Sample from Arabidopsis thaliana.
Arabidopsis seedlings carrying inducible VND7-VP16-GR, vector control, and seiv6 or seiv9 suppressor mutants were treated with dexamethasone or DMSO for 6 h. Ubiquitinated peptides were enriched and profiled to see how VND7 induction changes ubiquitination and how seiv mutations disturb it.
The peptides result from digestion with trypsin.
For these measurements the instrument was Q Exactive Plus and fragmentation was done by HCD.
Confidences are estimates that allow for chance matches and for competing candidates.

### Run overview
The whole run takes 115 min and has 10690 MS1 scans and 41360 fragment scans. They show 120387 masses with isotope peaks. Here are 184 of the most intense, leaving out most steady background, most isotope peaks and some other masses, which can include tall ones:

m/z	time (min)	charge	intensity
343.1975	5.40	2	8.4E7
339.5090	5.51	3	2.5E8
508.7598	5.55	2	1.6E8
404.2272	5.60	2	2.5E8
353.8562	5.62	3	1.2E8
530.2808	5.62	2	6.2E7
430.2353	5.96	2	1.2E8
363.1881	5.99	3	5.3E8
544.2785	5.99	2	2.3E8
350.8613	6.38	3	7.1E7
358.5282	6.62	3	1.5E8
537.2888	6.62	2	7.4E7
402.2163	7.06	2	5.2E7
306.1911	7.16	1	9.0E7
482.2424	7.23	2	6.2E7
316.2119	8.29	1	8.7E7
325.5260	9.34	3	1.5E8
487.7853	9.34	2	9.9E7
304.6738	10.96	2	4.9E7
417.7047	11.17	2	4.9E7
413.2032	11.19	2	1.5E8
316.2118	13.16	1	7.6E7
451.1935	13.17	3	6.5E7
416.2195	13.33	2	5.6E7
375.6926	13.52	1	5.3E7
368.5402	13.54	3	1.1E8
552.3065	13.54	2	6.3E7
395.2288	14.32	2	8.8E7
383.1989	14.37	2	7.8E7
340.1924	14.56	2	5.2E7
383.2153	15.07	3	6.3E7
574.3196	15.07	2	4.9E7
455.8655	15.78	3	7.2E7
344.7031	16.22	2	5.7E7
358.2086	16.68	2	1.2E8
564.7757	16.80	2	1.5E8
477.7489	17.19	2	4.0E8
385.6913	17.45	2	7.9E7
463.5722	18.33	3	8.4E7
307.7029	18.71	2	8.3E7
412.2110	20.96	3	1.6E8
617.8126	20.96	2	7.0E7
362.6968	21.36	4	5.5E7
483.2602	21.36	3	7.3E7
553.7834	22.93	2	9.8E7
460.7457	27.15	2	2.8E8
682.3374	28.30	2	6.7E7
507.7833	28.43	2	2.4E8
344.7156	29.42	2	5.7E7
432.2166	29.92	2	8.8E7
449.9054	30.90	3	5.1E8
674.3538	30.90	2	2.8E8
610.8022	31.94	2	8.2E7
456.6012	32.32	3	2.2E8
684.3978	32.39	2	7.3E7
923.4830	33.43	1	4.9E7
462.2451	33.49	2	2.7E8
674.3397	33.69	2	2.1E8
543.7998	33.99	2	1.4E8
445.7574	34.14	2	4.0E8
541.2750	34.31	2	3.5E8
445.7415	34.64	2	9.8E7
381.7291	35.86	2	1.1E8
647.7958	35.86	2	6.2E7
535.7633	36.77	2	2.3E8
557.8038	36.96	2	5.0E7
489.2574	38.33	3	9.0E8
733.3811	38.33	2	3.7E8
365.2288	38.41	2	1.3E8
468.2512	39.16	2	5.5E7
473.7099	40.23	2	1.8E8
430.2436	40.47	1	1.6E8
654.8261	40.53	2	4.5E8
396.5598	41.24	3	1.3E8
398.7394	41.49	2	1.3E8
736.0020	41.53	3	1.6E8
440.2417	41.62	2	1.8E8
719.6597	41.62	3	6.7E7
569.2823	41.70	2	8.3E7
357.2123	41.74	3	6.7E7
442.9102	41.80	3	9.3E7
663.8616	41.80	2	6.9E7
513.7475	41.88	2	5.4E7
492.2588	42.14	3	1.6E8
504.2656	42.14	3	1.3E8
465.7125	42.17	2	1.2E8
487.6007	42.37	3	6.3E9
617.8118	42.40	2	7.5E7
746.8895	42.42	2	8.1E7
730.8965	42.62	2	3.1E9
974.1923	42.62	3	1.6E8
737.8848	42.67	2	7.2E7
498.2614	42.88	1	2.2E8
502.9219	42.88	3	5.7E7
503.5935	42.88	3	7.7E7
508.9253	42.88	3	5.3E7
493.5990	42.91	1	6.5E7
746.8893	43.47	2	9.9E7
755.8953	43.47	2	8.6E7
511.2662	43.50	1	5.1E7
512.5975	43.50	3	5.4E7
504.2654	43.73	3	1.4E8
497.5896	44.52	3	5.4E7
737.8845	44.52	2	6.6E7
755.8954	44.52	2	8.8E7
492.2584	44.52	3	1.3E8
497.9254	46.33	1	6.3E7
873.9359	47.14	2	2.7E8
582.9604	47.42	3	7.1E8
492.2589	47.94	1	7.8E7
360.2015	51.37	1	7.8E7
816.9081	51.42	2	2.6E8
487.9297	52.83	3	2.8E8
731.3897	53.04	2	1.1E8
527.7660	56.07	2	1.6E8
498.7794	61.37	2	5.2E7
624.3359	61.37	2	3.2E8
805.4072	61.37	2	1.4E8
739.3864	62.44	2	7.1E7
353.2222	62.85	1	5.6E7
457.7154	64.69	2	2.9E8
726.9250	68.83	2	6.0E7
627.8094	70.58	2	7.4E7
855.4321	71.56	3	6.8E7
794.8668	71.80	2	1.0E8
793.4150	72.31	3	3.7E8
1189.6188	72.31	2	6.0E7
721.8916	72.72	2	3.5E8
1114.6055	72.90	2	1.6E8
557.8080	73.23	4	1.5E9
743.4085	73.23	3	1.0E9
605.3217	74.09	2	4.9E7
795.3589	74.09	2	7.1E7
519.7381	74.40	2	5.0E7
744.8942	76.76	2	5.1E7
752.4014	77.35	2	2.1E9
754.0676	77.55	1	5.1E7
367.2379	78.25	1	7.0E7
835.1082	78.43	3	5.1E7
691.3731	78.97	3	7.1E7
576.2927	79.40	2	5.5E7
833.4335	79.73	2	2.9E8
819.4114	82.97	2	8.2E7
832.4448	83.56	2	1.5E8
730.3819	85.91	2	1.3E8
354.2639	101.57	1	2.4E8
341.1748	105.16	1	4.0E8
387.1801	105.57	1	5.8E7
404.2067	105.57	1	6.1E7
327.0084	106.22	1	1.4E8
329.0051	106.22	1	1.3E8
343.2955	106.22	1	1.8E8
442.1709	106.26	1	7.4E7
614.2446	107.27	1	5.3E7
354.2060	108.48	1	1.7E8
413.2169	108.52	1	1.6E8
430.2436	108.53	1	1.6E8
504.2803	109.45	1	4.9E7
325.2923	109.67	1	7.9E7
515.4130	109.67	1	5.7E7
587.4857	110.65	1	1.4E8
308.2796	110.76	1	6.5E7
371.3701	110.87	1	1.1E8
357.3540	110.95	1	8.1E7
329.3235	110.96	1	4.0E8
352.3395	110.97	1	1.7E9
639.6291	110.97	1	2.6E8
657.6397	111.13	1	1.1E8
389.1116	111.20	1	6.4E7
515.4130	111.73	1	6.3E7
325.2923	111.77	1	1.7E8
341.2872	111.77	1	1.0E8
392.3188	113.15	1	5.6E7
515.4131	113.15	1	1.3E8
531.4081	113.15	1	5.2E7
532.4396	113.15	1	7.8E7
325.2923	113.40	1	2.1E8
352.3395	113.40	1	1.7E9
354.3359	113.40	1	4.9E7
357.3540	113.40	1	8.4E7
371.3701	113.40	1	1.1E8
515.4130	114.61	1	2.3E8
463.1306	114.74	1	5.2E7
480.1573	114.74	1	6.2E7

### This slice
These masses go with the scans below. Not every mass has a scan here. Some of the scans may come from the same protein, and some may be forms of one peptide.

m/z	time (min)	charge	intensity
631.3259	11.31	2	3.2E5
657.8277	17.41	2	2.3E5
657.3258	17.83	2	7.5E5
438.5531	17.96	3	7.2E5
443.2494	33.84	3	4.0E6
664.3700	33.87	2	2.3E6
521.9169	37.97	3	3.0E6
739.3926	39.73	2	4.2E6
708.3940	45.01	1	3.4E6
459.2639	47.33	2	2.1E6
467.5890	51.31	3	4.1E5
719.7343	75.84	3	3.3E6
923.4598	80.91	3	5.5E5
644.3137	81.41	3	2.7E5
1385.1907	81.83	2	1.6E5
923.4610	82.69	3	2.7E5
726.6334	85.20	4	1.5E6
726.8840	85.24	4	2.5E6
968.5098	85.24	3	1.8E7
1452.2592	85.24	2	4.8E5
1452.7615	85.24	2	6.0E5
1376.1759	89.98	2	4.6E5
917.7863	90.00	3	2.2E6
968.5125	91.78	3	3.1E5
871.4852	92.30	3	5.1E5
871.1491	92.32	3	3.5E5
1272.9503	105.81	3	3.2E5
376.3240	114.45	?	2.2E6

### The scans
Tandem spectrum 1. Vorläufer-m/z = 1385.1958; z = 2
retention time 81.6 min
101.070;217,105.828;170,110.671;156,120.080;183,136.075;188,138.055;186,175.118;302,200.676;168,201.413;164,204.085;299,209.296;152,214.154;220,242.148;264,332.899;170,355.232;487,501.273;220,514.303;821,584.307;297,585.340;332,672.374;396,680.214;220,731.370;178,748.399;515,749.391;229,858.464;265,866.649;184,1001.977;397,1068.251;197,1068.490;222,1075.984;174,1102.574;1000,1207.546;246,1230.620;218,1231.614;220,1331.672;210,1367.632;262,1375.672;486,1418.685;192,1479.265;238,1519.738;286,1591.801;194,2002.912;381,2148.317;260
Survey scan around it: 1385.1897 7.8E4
Best match: QLIYTFPEDAATSTGAPFWSAPK[GG]R at M+1
Confidence: very strong
From: Ubiquitin-activating enzyme E1 1 (UBA1, P93028)
Fragment assignments: 1102.574 (y(8)), 514.303 (y(3)), 748.399 (b(6)-H2O), 355.232 (b(3)), 1375.672 (precursor-H2O++), 1001.977 (y(18)++), 672.374 (y(5)), 2002.912 (y(18)), 585.340 (y(4)), 175.118 (y(1)), 1519.738 (y(13)), 858.464 (y(6)), 242.148 (b(2)), 1207.546 (y(21)++), 749.391 (b(6)-NH3), 214.154 (a(2)), 1231.614 (b(11)-H2O), 501.273 (b(4)-NH3), 1230.620 (y(10)), 101.070 (a(1)), 1331.672 (y(11)), 1418.685 (y(12)), 136.075 (imm(Y)), 120.080 (imm(F))

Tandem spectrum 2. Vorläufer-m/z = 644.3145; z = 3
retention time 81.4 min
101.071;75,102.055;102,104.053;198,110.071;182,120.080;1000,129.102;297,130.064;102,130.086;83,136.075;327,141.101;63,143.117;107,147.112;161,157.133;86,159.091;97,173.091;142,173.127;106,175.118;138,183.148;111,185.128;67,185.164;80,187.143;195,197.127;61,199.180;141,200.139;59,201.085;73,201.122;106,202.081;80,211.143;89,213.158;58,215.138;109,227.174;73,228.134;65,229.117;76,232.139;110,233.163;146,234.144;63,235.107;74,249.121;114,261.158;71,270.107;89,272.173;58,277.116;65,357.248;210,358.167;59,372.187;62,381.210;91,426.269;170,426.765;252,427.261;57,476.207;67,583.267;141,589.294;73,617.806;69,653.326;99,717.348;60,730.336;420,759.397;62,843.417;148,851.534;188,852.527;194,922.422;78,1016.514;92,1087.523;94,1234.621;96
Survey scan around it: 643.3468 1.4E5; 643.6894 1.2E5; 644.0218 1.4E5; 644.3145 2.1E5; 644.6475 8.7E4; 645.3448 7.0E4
Best match: EALK[GG]DPGDFLFSDFSK at M+1
Confidence: strong
From: Ubiquitin-activating enzyme E1 1 (UBA1, P93028)
Fragment assignments: 120.080 (imm(F)), 730.336 (y(6)), 129.102 (y(1)-H2O), 147.112 (y(1)), 843.417 (y(7)), 173.091 (a(2)), 583.267 (y(5)), 102.055 (a(1)), 653.326 (b(5)-H2O), 381.210 (y(3)), 270.107 (internal-DPG), 130.086 (y(1)-NH3), 922.422 (b(8)-H2O), 201.085 (b(2)), 234.144 (y(2)), 427.261 (internal-ALK[GG])

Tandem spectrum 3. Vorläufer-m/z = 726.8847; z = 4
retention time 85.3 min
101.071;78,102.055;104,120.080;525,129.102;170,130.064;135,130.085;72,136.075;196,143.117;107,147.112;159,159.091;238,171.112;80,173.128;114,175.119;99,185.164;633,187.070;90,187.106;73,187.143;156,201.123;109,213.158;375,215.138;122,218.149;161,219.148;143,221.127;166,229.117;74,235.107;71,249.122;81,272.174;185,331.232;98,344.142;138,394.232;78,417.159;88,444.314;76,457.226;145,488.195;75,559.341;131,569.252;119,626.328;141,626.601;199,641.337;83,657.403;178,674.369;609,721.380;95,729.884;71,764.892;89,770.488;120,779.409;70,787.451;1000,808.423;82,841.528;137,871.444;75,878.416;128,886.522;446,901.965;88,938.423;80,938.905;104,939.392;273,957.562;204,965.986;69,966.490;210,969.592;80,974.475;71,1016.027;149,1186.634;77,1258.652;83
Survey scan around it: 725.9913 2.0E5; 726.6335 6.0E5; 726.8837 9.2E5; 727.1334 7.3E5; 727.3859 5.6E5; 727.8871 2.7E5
Best match: IVTDEK[GG]ATTLTTASVDDAAVIDDLIAK at M+1
Confidence: very strong
From: Ubiquitin-activating enzyme E1 1 (UBA1, P93028)
Fragment assignments: 787.451 (y(7)), 185.164 (a(2)), 674.369 (y(6)), 886.522 (y(8)), 213.158 (b(2)), 957.562 (y(9)), 129.102 (y(1)-H2O), 218.149 (y(2)), 147.112 (y(1)), 187.143 (internal-TL-CO), 457.226 (internal-IDDL), 344.142 (internal-IDD), 559.341 (y(5)), 215.138 (internal-TL), 201.123 (y(2)-NH3), 143.117 (internal-AV-CO), 102.055 (imm(E)), 331.232 (y(3)), 721.380 (b(13)-H2O++), 187.070 (internal-DA), 764.892 (b(14)-H2O++), 417.159 (internal-SVDD), 1258.652 (y(12)), 171.112 (internal-AV), 394.232 (y(7)++), 1186.634 (b(10)), 444.314 (y(4)), 871.444 (b(7)), 229.117 (internal-ID), 187.106 (internal-SV), 130.085 (y(1)-NH3)

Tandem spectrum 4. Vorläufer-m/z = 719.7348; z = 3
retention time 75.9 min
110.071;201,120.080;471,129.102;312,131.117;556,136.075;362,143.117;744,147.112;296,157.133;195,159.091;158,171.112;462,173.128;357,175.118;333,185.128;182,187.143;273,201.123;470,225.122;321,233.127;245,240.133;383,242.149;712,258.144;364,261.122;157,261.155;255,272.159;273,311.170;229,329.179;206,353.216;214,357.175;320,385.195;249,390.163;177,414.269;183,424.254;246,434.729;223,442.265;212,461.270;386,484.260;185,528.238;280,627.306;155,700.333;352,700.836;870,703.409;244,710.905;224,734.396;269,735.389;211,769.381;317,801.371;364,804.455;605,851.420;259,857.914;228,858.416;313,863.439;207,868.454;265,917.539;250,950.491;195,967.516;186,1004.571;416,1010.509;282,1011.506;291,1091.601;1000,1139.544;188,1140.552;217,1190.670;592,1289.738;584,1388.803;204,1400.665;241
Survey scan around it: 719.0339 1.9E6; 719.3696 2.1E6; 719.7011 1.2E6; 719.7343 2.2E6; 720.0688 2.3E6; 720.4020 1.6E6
Best match: LQDLNNAVVVSSLTK[GG]SLNK
Confidence: very strong
From: Ubiquitin-activating enzyme E1 1 (UBA1, P93028)
Fragment assignments: 1091.601 (y(9)), 242.149 (b(2)), 804.455 (y(6)), 1190.670 (y(10)), 1289.738 (y(11)), 1004.571 (y(8)), 461.270 (y(4)), 225.122 (b(2)-NH3), 357.175 (b(3)), 769.381 (b(7)), 129.102 (y(1)-H2O), 147.112 (y(1)), 868.454 (b(8)), 851.420 (b(8)-NH3), 261.155 (y(2)), 917.539 (y(7)), 703.409 (y(5)), 329.179 (a(3)), 1388.803 (y(12)), 950.491 (b(9)-NH3), 967.516 (b(9))

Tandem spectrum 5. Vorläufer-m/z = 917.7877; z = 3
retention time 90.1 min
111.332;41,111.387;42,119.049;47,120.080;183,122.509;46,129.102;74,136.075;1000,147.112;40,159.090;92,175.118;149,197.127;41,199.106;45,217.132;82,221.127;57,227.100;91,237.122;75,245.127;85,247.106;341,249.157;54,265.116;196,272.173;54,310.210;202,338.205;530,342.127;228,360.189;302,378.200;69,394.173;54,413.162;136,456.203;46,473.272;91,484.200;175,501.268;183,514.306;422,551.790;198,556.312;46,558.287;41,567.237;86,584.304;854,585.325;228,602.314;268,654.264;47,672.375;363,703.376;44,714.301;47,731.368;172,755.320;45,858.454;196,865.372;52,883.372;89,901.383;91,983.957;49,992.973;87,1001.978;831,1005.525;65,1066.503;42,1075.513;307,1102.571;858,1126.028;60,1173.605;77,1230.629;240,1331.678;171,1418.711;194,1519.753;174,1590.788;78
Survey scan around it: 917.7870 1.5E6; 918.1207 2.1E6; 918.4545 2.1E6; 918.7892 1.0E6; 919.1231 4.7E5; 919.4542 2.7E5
Best match: [Gln->pyro-Glu]-QLIYTFPEDAATSTGAPFWSAPK[GG]R
Confidence: very strong
From: Ubiquitin-activating enzyme E1 1 (UBA1, P93028)
Fragment assignments: 136.075 (imm(Y)), 1102.571 (y(8)), 584.304 (b(5)-H2O), 1001.978 (y(18)++), 338.205 (b(3)), 514.306 (y(3)), 672.375 (y(5)), 247.106 (internal-YT-H2O), 1075.513 (y(19)++), 360.189 (internal-IYT-H2O), 602.314 (b(5)), 1230.629 (y(10)), 342.127 (internal-PED), 310.210 (a(3)), 551.790 (y(8)++), 858.454 (y(6)), 265.116 (internal-YT), 1418.711 (y(12)), 120.080 (imm(F)), 501.268 (b(4)), 484.200 (internal-PEDAA), 1519.753 (y(13)), 731.368 (b(6)-H2O), 1331.678 (y(11)), 175.118 (y(1)), 413.162 (internal-PEDA), 159.090 (imm(W)), 227.100 (internal-PE), 473.272 (a(4)), 992.973 (y(18)-H2O++), 245.127 (internal-FP), 217.132 (internal-FP-CO), 1590.788 (y(14)), 1173.605 (y(9)), 237.122 (internal-YT-CO), 378.200 (internal-IYT), 1005.525 (y(7)), 1126.028 (y(20)++), 199.106 (internal-PE-CO), 1066.503 (y(19)-H2O++), 197.127 (a(2))

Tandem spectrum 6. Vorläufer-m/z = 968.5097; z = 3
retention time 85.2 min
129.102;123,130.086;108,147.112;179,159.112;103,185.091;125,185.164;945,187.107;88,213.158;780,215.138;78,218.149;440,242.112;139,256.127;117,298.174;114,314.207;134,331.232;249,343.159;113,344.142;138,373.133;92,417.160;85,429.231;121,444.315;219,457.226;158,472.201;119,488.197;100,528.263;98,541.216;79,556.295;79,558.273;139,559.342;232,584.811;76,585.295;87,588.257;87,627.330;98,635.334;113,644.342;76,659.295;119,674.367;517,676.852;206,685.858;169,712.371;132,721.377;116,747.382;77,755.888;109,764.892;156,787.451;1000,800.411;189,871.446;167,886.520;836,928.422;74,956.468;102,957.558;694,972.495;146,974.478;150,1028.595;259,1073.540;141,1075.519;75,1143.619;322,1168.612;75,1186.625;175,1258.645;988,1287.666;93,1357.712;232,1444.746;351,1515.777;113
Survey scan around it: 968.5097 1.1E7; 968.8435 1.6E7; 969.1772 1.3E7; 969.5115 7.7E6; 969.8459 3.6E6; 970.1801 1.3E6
Best match: IVTDEK[GG]ATTLTTASVDDAAVIDDLIAK
Confidence: very strong
From: Ubiquitin-activating enzyme E1 1 (UBA1, P93028)
Fragment assignments: 787.451 (y(7)), 1258.645 (y(12)), 185.164 (a(2)), 886.520 (y(8)), 213.158 (b(2)), 957.558 (y(9)), 674.367 (y(6)), 218.149 (y(2)), 1444.746 (y(14)), 1143.619 (y(11)), 1028.595 (y(10)), 331.232 (y(3)), 559.342 (y(5)), 1357.712 (y(13)), 444.315 (y(4)), 800.411 (b(6)), 147.112 (y(1)), 1186.625 (b(10)), 685.858 (b(12)-H2O++), 871.446 (b(7)), 457.226 (internal-IDDL), 764.892 (b(14)-H2O++), 972.495 (b(8)), 1073.540 (b(9)), 558.273 (b(5)), 344.142 (internal-IDD), 314.207 (b(3)), 129.102 (y(1)-H2O), 429.231 (b(4)), 721.377 (b(13)-H2O++), 635.334 (b(11)-H2O++), 1515.777 (y(15)), 130.086 (y(1)-NH3), 159.112 (internal-SV-CO), 1287.666 (b(11)), 373.133 (internal-DDAA), 187.107 (internal-SV), 588.257 (internal-TDEK[GG]), 417.160 (internal-SVDD), 215.138 (internal-TL), 584.811 (b(10)-H2O++), 644.342 (b(11)++), 1168.612 (b(10)-H2O)

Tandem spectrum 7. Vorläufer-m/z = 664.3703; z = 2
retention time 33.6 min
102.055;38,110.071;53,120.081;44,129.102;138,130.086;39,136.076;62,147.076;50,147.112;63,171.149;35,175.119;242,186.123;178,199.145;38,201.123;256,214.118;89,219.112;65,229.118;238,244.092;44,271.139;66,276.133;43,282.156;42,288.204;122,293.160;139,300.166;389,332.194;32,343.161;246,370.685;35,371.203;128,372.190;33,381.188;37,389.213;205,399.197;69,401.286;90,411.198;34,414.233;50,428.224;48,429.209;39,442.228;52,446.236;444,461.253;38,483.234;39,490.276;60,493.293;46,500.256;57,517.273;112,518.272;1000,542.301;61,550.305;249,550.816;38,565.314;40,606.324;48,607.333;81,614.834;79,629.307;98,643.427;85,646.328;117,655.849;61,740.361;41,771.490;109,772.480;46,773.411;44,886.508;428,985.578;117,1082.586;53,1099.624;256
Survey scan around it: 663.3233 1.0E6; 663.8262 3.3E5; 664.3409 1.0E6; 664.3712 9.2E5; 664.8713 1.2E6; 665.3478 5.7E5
Best match: VENVDQK[GG]LLR
Confidence: very strong
From: Ubiquitin-activating enzyme E1 1 (UBA1, P93028)
Fragment assignments: 886.508 (y(6)), 201.123 (a(2)), 1099.624 (y(8)), 343.161 (b(3)), 175.119 (y(1)), 229.118 (b(2)), 288.204 (y(2)), 985.578 (y(7)), 771.490 (y(5)), 401.286 (y(3)), 643.427 (y(4)), 614.834 (y(9)++), 655.849 (precursor-NH3++), 1082.586 (y(8)-NH3), 442.228 (b(4)), 414.233 (a(4)), 606.324 (y(9)-NH3++), 493.293 (y(7)++), 102.055 (imm(E))

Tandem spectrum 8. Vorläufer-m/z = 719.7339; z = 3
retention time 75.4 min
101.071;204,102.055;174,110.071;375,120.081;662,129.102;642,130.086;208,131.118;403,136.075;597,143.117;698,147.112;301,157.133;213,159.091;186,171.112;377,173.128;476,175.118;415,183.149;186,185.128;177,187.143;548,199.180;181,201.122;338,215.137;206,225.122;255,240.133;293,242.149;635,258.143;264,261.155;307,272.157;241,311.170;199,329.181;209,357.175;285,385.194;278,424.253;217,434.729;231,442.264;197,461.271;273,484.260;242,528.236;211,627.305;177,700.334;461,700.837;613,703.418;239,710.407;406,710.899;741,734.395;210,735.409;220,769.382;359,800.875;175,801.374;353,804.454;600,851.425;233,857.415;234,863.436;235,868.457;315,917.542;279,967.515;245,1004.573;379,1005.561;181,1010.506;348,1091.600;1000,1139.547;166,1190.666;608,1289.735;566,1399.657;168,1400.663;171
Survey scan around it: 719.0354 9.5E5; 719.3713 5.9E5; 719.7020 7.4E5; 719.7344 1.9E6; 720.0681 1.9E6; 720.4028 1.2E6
Same precursor as scan 4. Recurring here: scan 4's y(4), y(5), y(6), y(7), y(8), y(9), y(10) and y(11).
Best match: LQDLNNAVVVSSLTK[GG]SLNK
Confidence: very strong
From: Ubiquitin-activating enzyme E1 1 (UBA1, P93028)
Fragment assignments: 1091.600 (y(9)), 129.102 (y(1)-H2O), 242.149 (b(2)), 1190.666 (y(10)), 804.454 (y(6)), 1289.735 (y(11)), 1004.573 (y(8)), 769.382 (b(7)), 868.457 (b(8)), 261.155 (y(2)), 147.112 (y(1)), 357.175 (b(3)), 917.542 (y(7)), 461.271 (y(4)), 225.122 (b(2)-NH3), 967.515 (b(9)), 703.418 (y(5)), 851.425 (b(8)-NH3), 329.181 (a(3)), 130.086 (y(1)-NH3), 101.071 (imm(Q))

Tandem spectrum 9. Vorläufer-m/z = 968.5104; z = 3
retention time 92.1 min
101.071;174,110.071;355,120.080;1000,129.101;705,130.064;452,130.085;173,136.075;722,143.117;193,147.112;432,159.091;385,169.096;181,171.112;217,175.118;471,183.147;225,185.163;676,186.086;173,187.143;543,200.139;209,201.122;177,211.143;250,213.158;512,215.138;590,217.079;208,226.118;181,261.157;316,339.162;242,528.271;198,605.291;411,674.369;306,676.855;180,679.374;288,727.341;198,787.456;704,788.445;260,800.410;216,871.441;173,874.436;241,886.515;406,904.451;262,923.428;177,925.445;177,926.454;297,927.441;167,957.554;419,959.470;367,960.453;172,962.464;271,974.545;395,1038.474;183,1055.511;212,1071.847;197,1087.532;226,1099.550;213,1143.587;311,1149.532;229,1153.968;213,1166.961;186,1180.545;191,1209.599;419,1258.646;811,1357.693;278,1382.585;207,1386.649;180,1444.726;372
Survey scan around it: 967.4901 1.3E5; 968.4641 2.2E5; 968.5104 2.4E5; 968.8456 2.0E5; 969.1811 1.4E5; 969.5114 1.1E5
Same precursor as scan 6, but 7 min later. Shared peaks include scan 6's y(1), y(6), y(7), y(8), y(9), y(12), y(13) and y(14).
Best match: IVTDEK[GG]ATTLTTASVDDAAVIDDLIAK
Confidence: strong
From: Ubiquitin-activating enzyme E1 1 (UBA1, P93028)
Fragment assignments: 1258.646 (y(12)), 129.101 (y(1)-H2O), 787.456 (y(7)), 185.163 (a(2)), 213.158 (b(2)), 147.112 (y(1)), 957.554 (y(9)), 886.515 (y(8)), 1444.726 (y(14)), 674.369 (y(6)), 1357.693 (y(13)), 800.410 (b(6)), 200.139 (y(2)-H2O), 528.271 (b(9)-H2O++), 201.122 (y(2)-NH3), 130.085 (y(1)-NH3), 871.441 (b(7))

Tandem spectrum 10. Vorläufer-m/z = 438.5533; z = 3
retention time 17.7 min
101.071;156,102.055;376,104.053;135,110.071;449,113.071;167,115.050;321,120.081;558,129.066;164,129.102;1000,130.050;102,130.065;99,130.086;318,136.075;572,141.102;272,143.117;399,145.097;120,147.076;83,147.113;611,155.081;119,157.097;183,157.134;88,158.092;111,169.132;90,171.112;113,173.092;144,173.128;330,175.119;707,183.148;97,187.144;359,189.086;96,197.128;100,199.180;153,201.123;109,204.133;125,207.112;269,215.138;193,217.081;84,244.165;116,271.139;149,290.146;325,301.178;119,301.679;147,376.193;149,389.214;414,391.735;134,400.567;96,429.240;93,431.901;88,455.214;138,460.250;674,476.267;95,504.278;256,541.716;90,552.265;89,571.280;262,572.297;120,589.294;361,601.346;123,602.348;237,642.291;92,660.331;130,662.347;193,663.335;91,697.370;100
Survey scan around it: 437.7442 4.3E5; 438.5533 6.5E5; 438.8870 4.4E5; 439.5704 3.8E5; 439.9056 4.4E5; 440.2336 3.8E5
Best match: NPK[GG]EAAEAVDR
Confidence: very strong
From: Ubiquitin-activating enzyme E1 1 (UBA1, P93028)
Fragment assignments: 175.119 (y(1)), 460.250 (y(4)), 389.214 (y(3)), 102.055 (imm(E)), 589.294 (y(5)), 290.146 (y(2)), 571.280 (y(5)-H2O), 660.331 (y(6)), 158.092 (y(1)-NH3)

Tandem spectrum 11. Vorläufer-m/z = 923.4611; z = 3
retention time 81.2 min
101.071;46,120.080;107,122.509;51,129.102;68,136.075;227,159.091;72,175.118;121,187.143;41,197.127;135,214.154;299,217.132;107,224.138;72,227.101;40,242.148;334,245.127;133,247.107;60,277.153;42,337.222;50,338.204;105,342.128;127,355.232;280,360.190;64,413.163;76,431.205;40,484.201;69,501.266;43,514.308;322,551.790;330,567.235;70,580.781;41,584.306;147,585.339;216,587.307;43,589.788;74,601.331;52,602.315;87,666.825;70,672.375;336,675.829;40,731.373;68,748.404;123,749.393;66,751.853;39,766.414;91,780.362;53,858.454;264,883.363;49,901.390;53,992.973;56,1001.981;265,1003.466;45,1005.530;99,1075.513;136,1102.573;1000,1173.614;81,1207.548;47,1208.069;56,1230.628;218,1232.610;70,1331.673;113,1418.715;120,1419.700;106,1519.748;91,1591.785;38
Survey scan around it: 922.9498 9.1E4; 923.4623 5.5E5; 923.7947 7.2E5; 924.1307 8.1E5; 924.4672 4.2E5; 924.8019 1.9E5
Compared with scan 5, the neutral mass is about 17.02 Da heavier. Recurring here: that scan's y(8)++, y(9), y(10), y(11), y(12), y(13), y(18)++ and y(19)++. Shifted by that mass: scan 5's b(3) to 355.232.
Best match: QLIYTFPEDAATSTGAPFWSAPK[GG]R
Confidence: very strong
From: Ubiquitin-activating enzyme E1 1 (UBA1, P93028)
Fragment assignments: 1102.573 (y(8)), 672.375 (y(5)), 242.148 (b(2)), 551.790 (y(8)++), 514.308 (y(3)), 214.154 (a(2)), 355.232 (b(3)), 1001.981 (y(18)++), 858.454 (y(6)), 136.075 (imm(Y)), 1230.628 (y(10)), 585.339 (y(4)), 1075.513 (y(19)++), 245.127 (internal-FP), 342.128 (internal-PED), 748.404 (b(6)-H2O), 175.118 (y(1)), 1418.715 (y(12)), 1331.673 (y(11)), 217.132 (internal-FP-CO), 120.080 (imm(F)), 338.204 (b(3)-NH3), 1005.530 (y(7)), 766.414 (b(6)), 1519.748 (y(13)), 602.315 (b(5)-NH3), 1173.614 (y(9)), 413.163 (internal-PEDA), 224.138 (b(2)-H2O), 159.091 (imm(W)), 484.201 (internal-PEDAA), 749.393 (b(6)-NH3), 992.973 (y(18)-H2O++), 601.331 (b(5)-H2O), 337.222 (b(3)-H2O), 101.071 (a(1)), 501.266 (b(4)-NH3), 587.307 (y(9)++), 277.153 (internal-IY), 431.205 (internal-PFW), 227.101 (internal-PE)

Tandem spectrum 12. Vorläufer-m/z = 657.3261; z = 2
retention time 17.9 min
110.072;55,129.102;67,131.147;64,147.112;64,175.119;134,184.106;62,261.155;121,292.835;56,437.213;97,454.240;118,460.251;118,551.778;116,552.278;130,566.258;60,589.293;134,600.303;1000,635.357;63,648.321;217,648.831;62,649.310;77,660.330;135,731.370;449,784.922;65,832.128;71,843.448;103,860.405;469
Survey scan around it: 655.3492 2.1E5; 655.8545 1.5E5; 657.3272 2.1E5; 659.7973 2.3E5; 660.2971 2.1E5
Same neutral mass as scan 10, in a different charge state and at about the same time. The peaks in common include that scan's y(1), y(4), y(5) and y(6).
Best match: NPK[GG]EAAEAVDR
Confidence: very strong
From: Ubiquitin-activating enzyme E1 1 (UBA1, P93028)
Fragment assignments: 600.303 (y(10)++), 860.405 (y(8)), 731.370 (y(7)), 648.321 (precursor-H2O++), 660.330 (y(6)), 175.119 (y(1)), 589.293 (y(5)), 552.278 (y(9)++ isotope), 454.240 (b(3)), 460.251 (y(4)), 551.778 (y(9)++), 437.213 (b(3)-NH3), 184.106 (a(2)), 566.258 (b(4)-NH3)

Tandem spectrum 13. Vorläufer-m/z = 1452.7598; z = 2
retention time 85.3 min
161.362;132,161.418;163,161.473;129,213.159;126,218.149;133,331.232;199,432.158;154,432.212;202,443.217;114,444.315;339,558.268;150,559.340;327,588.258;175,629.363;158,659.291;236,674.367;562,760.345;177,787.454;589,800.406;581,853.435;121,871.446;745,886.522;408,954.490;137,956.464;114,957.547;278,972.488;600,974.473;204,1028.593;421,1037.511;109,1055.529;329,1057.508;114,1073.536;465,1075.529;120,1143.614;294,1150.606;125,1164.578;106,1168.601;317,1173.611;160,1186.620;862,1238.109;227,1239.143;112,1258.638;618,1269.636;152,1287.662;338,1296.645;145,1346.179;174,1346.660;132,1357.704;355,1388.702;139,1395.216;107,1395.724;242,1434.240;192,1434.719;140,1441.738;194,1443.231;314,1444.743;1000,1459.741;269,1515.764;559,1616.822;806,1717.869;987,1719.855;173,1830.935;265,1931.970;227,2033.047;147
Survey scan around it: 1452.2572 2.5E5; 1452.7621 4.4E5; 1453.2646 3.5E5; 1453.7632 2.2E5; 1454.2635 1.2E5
Best match: IVTDEK[GG]ATTLTTASVDDAAVIDDLIAK at M+1
Confidence: very strong
From: Ubiquitin-activating enzyme E1 1 (UBA1, P93028)
Fragment assignments: 1444.743 (y(14)), 1717.869 (y(17)), 1186.620 (b(10)), 1616.822 (y(16)), 871.446 (b(7)), 1258.638 (y(12)), 972.488 (b(8)), 787.454 (y(7)), 800.406 (b(6)), 674.367 (y(6)), 1515.764 (y(15)), 1073.536 (b(9)), 1028.593 (y(10)), 886.522 (y(8)), 1357.704 (y(13)), 444.315 (y(4)), 1287.662 (b(11)), 1055.529 (b(9)-H2O), 559.340 (y(5)), 1168.601 (b(10)-H2O), 1443.231 (precursor-H2O++), 1143.614 (y(11)), 957.547 (y(9)), 1459.741 (b(13)), 1830.935 (y(18)), 1395.724 (y(26)++), 1931.970 (y(19)), 331.232 (y(3)), 1441.738 (b(13)-H2O), 588.258 (internal-TDEK[GG]), 1346.179 (y(25)++), 1173.611 (y(22)++), 1269.636 (b(11)-H2O), 558.268 (b(5)), 2033.047 (y(20)), 1388.702 (b(12)), 954.490 (b(8)-H2O), 218.149 (y(2)), 213.159 (b(2)), 853.435 (b(7)-H2O), 1164.578 (b(22)-NH3++)

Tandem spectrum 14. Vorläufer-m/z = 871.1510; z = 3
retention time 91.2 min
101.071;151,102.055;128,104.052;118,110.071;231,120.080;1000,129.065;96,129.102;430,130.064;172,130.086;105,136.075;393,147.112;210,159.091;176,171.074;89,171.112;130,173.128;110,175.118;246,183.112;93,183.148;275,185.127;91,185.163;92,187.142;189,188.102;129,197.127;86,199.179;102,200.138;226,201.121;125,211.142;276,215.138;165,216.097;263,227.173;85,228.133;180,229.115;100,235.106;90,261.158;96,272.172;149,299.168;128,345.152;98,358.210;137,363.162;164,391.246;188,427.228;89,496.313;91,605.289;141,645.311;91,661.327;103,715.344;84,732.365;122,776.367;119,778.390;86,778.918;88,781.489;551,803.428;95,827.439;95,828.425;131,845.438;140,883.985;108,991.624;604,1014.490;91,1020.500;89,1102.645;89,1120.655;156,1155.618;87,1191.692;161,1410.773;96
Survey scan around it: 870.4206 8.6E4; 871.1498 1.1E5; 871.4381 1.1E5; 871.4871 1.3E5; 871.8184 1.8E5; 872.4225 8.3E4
Best match: NTFANLALPLFSMAEPLPPK[GG]VVK
Confidence: very strong
From: Ubiquitin-activating enzyme E1 1 (UBA1, P93028)
Fragment assignments: 120.080 (imm(F)), 991.624 (y(8)), 781.489 (y(6)), 129.102 (y(1)-H2O), 211.142 (internal-LP), 183.148 (internal-LP-CO), 216.097 (b(2)), 200.138 (internal-NL-CO), 147.112 (y(1)), 391.246 (y(6)++), 228.133 (internal-NL), 363.162 (b(3)), 1191.692 (y(10)), 1120.655 (y(9)), 845.438 (b(8)), 358.210 (internal-PLF), 828.425 (b(8)-NH3), 188.102 (a(2)), 299.168 (internal-ANL), 102.055 (imm(E)), 732.365 (b(7)), 104.052 (imm(M)), 173.128 (y(3)++), 883.985 (y(15)++), 130.086 (y(1)-NH3), 661.327 (b(6)), 345.152 (b(3)-H2O), 261.158 (internal-LF), 827.439 (b(8)-H2O), 185.127 (internal-LA), 496.313 (y(8)++), 235.106 (internal-FS), 1102.645 (y(9)-H2O), 778.918 (y(13)++), 715.344 (b(7)-NH3)

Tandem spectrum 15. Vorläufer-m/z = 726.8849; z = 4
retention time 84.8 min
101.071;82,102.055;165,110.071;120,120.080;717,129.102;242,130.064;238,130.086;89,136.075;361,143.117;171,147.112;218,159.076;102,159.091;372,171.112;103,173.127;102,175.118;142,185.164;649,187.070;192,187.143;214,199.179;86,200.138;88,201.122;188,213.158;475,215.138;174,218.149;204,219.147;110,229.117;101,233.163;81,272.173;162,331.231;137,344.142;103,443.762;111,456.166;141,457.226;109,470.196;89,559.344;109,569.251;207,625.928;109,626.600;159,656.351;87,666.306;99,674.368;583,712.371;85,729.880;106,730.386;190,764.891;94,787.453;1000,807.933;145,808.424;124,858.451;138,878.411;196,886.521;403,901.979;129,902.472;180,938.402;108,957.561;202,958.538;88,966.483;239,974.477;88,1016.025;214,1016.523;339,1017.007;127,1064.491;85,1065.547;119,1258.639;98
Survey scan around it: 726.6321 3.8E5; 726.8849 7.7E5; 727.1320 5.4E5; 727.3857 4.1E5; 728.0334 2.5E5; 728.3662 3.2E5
Best match: IVTDEK[GG]ATTLTTASVDDAAVIDDLIAK at M+1
Confidence: strong
From: Ubiquitin-activating enzyme E1 1 (UBA1, P93028)
Fragment assignments: 787.453 (y(7)), 185.164 (a(2)), 674.368 (y(6)), 213.158 (b(2)), 886.521 (y(8)), 129.102 (y(1)-H2O), 147.112 (y(1)), 218.149 (y(2)), 957.561 (y(9)), 730.386 (b(13)++), 201.122 (y(2)-NH3), 102.055 (imm(E)), 331.231 (y(3)), 443.762 (y(8)++), 559.344 (y(5)), 457.226 (internal-IDDL), 344.142 (internal-IDD), 1258.639 (y(12)), 764.891 (b(14)-H2O++), 130.086 (y(1)-NH3), 200.138 (y(2)-H2O), 656.351 (y(6)-H2O)

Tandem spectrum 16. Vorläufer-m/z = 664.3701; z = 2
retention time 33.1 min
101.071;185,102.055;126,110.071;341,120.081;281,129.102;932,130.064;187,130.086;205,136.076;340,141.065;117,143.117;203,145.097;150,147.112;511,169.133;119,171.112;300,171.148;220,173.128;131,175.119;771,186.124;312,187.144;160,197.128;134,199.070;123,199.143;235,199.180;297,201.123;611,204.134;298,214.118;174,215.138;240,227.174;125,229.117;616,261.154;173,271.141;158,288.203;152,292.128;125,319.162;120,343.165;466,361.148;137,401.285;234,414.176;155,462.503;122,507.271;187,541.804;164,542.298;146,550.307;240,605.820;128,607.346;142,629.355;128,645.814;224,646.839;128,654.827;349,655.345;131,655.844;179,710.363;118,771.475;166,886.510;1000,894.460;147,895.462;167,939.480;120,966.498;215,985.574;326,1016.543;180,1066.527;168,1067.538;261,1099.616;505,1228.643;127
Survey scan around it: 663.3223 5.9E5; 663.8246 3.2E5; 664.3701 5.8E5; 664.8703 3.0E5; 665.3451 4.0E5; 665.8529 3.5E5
The same precursor as scan 7. Recurring here: scan 7's b(3), y(1), y(2), y(3), y(5), y(6), y(7) and y(8).
Best match: VENVDQK[GG]LLR
Confidence: very strong
From: Ubiquitin-activating enzyme E1 1 (UBA1, P93028)
Fragment assignments: 886.510 (y(6)), 175.119 (y(1)), 229.117 (b(2)), 201.123 (a(2)), 1099.616 (y(8)), 343.165 (b(3)), 985.574 (y(7)), 550.307 (y(8)++), 401.285 (y(3)), 101.071 (imm(Q)), 655.844 (precursor-NH3++), 771.475 (y(5)), 541.804 (y(8)-NH3++), 288.203 (y(2)), 605.820 (y(9)-H2O++), 1228.643 (y(9)), 102.055 (imm(E))

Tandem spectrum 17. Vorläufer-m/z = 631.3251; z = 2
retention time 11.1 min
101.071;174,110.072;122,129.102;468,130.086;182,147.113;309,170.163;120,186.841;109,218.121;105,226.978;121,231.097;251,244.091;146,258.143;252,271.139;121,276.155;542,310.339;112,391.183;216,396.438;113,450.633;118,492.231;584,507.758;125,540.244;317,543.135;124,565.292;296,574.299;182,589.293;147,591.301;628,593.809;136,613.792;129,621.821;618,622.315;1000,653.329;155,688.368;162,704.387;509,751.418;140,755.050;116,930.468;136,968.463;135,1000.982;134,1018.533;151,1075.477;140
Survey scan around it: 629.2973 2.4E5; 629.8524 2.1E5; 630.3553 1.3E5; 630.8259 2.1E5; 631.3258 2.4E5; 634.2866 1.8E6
Best match: QDAK[GG]IVTDEK at M+1
Confidence: very strong
From: Ubiquitin-activating enzyme E1 1 (UBA1, P93028)
Fragment assignments: 622.315 (precursor-NH3++), 591.301 (y(5)), 621.821 (precursor-H2O++), 492.231 (y(4)), 276.155 (y(2)), 704.387 (y(6)), 129.102 (y(1)-H2O), 540.244 (b(4)-NH3), 147.113 (y(1)), 258.143 (y(2)-H2O), 391.183 (y(3)), 130.086 (y(1)-NH3), 101.071 (a(1)), 653.329 (b(5)-NH3), 244.091 (b(2)), 751.418 (b(6)-H2O), 968.463 (b(8)-NH3)

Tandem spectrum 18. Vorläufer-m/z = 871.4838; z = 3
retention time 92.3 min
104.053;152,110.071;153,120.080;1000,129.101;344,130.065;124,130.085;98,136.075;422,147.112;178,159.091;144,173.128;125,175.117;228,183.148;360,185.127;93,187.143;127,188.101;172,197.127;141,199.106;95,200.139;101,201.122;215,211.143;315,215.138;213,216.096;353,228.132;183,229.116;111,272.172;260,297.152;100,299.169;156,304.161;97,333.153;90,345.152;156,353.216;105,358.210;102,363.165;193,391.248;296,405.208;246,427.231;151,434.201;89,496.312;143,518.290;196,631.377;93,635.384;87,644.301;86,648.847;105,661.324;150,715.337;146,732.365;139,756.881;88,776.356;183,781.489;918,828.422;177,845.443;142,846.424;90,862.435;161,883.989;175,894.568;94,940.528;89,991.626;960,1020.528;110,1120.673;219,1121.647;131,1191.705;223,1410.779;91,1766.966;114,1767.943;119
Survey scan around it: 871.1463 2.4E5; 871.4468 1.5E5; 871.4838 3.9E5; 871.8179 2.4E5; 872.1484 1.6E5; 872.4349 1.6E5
Best match: NTFANLALPLFSMAEPLPPK[GG]VVK at M+1
Confidence: very strong
From: Ubiquitin-activating enzyme E1 1 (UBA1, P93028)
Fragment assignments: 120.080 (imm(F)), 991.626 (y(8)), 781.489 (y(6)), 183.148 (internal-LP-CO), 216.096 (b(2)), 129.101 (y(1)-H2O), 211.143 (internal-LP), 391.248 (y(6)++), 1191.705 (y(10)), 1120.673 (y(9)), 363.165 (b(3)), 228.132 (internal-NL), 147.112 (y(1)), 828.422 (b(8)-NH3), 883.989 (y(15)++), 188.101 (a(2)), 299.169 (internal-ANL), 345.152 (b(3)-H2O), 104.053 (imm(M)), 661.324 (b(6)), 715.337 (b(7)-NH3), 496.312 (y(8)++), 845.443 (b(8)), 732.365 (b(7)), 173.128 (y(3)++), 1766.966 (y(15)), 358.210 (internal-PLF), 200.139 (internal-NL-CO), 130.085 (y(1)-NH3), 894.568 (y(7)), 185.127 (internal-LA), 333.153 (internal-FAN), 940.528 (y(16)++), 434.201 (b(4)), 635.384 (internal-PPK[GG]VV), 644.301 (b(6)-NH3)

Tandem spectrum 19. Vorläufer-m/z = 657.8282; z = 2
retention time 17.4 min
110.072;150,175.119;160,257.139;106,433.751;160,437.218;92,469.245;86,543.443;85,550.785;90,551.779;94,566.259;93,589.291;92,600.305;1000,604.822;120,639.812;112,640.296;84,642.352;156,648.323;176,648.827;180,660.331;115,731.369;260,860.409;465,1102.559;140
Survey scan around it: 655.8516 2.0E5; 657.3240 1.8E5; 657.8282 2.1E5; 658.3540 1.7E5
Best match: NPK[GG]EAAEAVDR at M+1
Confidence: very strong
From: Ubiquitin-activating enzyme E1 1 (UBA1, P93028)
Fragment assignments: 600.305 (y(10)++), 860.409 (y(8)), 731.369 (y(7)), 648.827 (precursor-H2O++ isotope), 648.323 (precursor-H2O++), 175.119 (y(1)), 1102.559 (y(9)), 660.331 (y(6)), 551.779 (y(9)++), 566.259 (b(4)-NH3), 437.218 (b(3)-NH3), 589.291 (y(5))

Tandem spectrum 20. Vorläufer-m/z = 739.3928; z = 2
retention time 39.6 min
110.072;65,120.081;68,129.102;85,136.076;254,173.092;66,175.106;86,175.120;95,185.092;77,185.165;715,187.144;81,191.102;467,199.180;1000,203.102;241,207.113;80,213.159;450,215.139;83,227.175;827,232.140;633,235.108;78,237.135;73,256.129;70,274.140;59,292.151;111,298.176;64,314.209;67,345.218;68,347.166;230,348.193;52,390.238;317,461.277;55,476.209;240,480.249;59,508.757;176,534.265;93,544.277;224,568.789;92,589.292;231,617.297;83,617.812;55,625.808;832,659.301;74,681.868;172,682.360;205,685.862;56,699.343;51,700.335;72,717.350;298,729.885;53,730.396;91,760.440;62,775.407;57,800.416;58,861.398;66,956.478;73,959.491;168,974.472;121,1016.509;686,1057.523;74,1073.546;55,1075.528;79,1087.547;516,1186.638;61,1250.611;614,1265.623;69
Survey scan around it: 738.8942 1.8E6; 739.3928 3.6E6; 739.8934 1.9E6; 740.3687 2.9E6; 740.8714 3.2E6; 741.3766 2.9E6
Relative to scan 6, this peptide measures about 1425.74 Da lighter. Recurring here: that scan's b(2), b(3), b(6), b(9) and b(10).
Best match: IVTDEK[GG]ATTLTTA
Confidence: very strong
From: Ubiquitin-activating enzyme E1 1 (UBA1, P93028)
Fragment assignments: 185.165 (a(2)), 191.102 (y(2)), 213.159 (b(2)), 292.151 (y(3)), 730.396 (precursor-H2O++), 1265.623 (y(11)), 314.209 (b(3)), 173.092 (y(2)-H2O), 1186.638 (b(10)), 274.140 (y(3)-H2O), 800.416 (b(6)), 685.862 (b(12)-H2O++), 1073.546 (b(9))

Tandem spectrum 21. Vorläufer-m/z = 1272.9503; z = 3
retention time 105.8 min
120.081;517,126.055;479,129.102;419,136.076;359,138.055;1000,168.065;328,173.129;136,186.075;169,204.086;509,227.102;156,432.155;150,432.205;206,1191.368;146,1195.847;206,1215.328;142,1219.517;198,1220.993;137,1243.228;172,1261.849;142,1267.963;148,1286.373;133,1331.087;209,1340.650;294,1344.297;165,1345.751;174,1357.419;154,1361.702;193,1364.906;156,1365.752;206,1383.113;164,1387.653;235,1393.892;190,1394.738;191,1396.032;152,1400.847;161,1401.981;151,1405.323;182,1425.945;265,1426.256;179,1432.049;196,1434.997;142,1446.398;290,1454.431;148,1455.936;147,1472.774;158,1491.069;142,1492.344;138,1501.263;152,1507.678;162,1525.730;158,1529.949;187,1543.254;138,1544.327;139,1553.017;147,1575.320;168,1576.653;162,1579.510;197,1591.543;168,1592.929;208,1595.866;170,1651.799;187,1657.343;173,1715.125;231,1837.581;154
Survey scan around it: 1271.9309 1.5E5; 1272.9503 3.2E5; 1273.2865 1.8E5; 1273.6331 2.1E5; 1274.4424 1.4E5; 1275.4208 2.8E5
Best match: not identified

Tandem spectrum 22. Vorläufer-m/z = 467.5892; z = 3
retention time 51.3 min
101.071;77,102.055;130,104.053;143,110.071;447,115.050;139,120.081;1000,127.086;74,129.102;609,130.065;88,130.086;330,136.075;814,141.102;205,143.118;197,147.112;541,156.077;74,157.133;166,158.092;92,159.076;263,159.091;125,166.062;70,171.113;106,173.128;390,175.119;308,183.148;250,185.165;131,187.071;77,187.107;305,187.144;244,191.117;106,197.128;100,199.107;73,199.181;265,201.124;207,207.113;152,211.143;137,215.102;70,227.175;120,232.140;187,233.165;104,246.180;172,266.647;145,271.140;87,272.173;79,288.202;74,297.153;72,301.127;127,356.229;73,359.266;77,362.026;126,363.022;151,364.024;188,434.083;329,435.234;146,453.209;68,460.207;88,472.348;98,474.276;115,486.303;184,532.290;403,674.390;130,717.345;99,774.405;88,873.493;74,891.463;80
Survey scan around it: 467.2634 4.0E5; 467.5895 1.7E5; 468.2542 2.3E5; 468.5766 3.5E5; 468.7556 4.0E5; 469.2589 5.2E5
Best match: DVAK[GG]VELPPYR
Confidence: strong
From: Ubiquitin-activating enzyme E1 1 (UBA1, P93028)
Fragment assignments: 136.075 (imm(Y)), 532.290 (y(4)), 175.119 (y(1)), 187.107 (a(2)), 435.234 (y(3)), 266.647 (y(4)++), 102.055 (imm(E)), 158.092 (y(1)-NH3), 215.102 (b(2))

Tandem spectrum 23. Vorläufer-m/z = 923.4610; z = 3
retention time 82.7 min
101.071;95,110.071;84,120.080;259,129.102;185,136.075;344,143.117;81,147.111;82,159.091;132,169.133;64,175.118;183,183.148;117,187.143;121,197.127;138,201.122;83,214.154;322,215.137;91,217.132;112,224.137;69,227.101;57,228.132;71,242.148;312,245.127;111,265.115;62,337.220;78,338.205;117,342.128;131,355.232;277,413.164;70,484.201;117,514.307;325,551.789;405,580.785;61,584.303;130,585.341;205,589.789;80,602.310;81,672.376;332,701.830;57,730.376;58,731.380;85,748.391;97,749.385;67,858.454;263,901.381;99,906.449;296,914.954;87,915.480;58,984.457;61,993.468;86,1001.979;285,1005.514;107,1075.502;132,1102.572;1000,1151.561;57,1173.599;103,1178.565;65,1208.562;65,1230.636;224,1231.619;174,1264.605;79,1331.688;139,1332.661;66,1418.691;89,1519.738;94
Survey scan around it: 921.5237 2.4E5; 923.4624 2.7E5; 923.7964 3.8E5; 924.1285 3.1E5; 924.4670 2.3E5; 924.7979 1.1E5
Same precursor as scan 11, but 2 min later. The peaks in common include that scan's y(8)++, y(9), y(10), y(11), y(12), y(13), y(18)++ and y(19)++.
Best match: QLIYTFPEDAATSTGAPFWSAPK[GG]R
Confidence: very strong
From: Ubiquitin-activating enzyme E1 1 (UBA1, P93028)
Fragment assignments: 1102.572 (y(8)), 551.789 (y(8)++), 136.075 (imm(Y)), 672.376 (y(5)), 514.307 (y(3)), 214.154 (a(2)), 242.148 (b(2)), 1001.979 (y(18)++), 355.232 (b(3)), 858.454 (y(6)), 120.080 (imm(F)), 1230.636 (y(10)), 585.341 (y(4)), 175.118 (y(1)), 1331.688 (y(11)), 1075.502 (y(19)++), 159.091 (imm(W)), 342.128 (internal-PED), 484.201 (internal-PEDAA), 338.205 (b(3)-NH3), 217.132 (internal-FP-CO), 245.127 (internal-FP), 1005.514 (y(7)), 1173.599 (y(9)), 748.391 (b(6)-H2O), 101.071 (a(1)), 1519.738 (y(13)), 1418.691 (y(12)), 993.468 (y(18)-NH3++), 602.310 (b(5)-NH3), 337.220 (b(3)-H2O), 413.164 (internal-PEDA), 224.137 (b(2)-H2O), 749.385 (b(6)-NH3), 1178.565 (b(10)), 265.115 (internal-YT), 227.101 (internal-PE)

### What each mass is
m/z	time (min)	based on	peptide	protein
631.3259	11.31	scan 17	QDAK[GG]IVTDEK at M+1	UBA1
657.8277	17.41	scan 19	NPK[GG]EAAEAVDR at M+1	UBA1
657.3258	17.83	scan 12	NPK[GG]EAAEAVDR	UBA1
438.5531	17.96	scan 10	NPK[GG]EAAEAVDR	UBA1
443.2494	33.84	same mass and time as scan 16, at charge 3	VENVDQK[GG]LLR	UBA1
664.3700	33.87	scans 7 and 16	VENVDQK[GG]LLR	UBA1
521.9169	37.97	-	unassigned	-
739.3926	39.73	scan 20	IVTDEK[GG]ATTLTTA	UBA1
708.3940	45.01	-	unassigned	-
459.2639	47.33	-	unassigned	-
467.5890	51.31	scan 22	DVAK[GG]VELPPYR	UBA1
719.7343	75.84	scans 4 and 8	LQDLNNAVVVSSLTK[GG]SLNK	UBA1
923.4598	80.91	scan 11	QLIYTFPEDAATSTGAPFWSAPK[GG]R	UBA1
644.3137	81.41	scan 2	EALK[GG]DPGDFLFSDFSK at M+1	UBA1
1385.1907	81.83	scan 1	QLIYTFPEDAATSTGAPFWSAPK[GG]R at M+1	UBA1
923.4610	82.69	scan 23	QLIYTFPEDAATSTGAPFWSAPK[GG]R	UBA1
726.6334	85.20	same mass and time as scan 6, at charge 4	IVTDEK[GG]ATTLTTASVDDAAVIDDLIAK	UBA1
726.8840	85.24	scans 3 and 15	IVTDEK[GG]ATTLTTASVDDAAVIDDLIAK at M+1	UBA1
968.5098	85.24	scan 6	IVTDEK[GG]ATTLTTASVDDAAVIDDLIAK	UBA1
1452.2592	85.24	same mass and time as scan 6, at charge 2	IVTDEK[GG]ATTLTTASVDDAAVIDDLIAK	UBA1
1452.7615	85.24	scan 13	IVTDEK[GG]ATTLTTASVDDAAVIDDLIAK at M+1	UBA1
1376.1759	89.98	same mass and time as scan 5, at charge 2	[Gln->pyro-Glu]-QLIYTFPEDAATSTGAPFWSAPK[GG]R	UBA1
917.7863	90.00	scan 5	[Gln->pyro-Glu]-QLIYTFPEDAATSTGAPFWSAPK[GG]R	UBA1
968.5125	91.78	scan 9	IVTDEK[GG]ATTLTTASVDDAAVIDDLIAK	UBA1
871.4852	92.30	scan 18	NTFANLALPLFSMAEPLPPK[GG]VVK at M+1	UBA1
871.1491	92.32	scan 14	NTFANLALPLFSMAEPLPPK[GG]VVK	UBA1
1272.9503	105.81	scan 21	unassigned	-
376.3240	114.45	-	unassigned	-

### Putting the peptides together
- Scans 1, 2, 3, 4, 5, 6, 7, 8, 9, 10, 11, 12, 13, 14, 15, 16, 17, 18, 19, 20, 22 and 23: 10 peptides of Ubiquitin-activating enzyme E1 1 (UBA1, P93028). These scans cover residues 158-176, 334-349, 401-410, 749-772, 811-821, 831-861, 955-977 and 1043-1053 of its 1080 residues.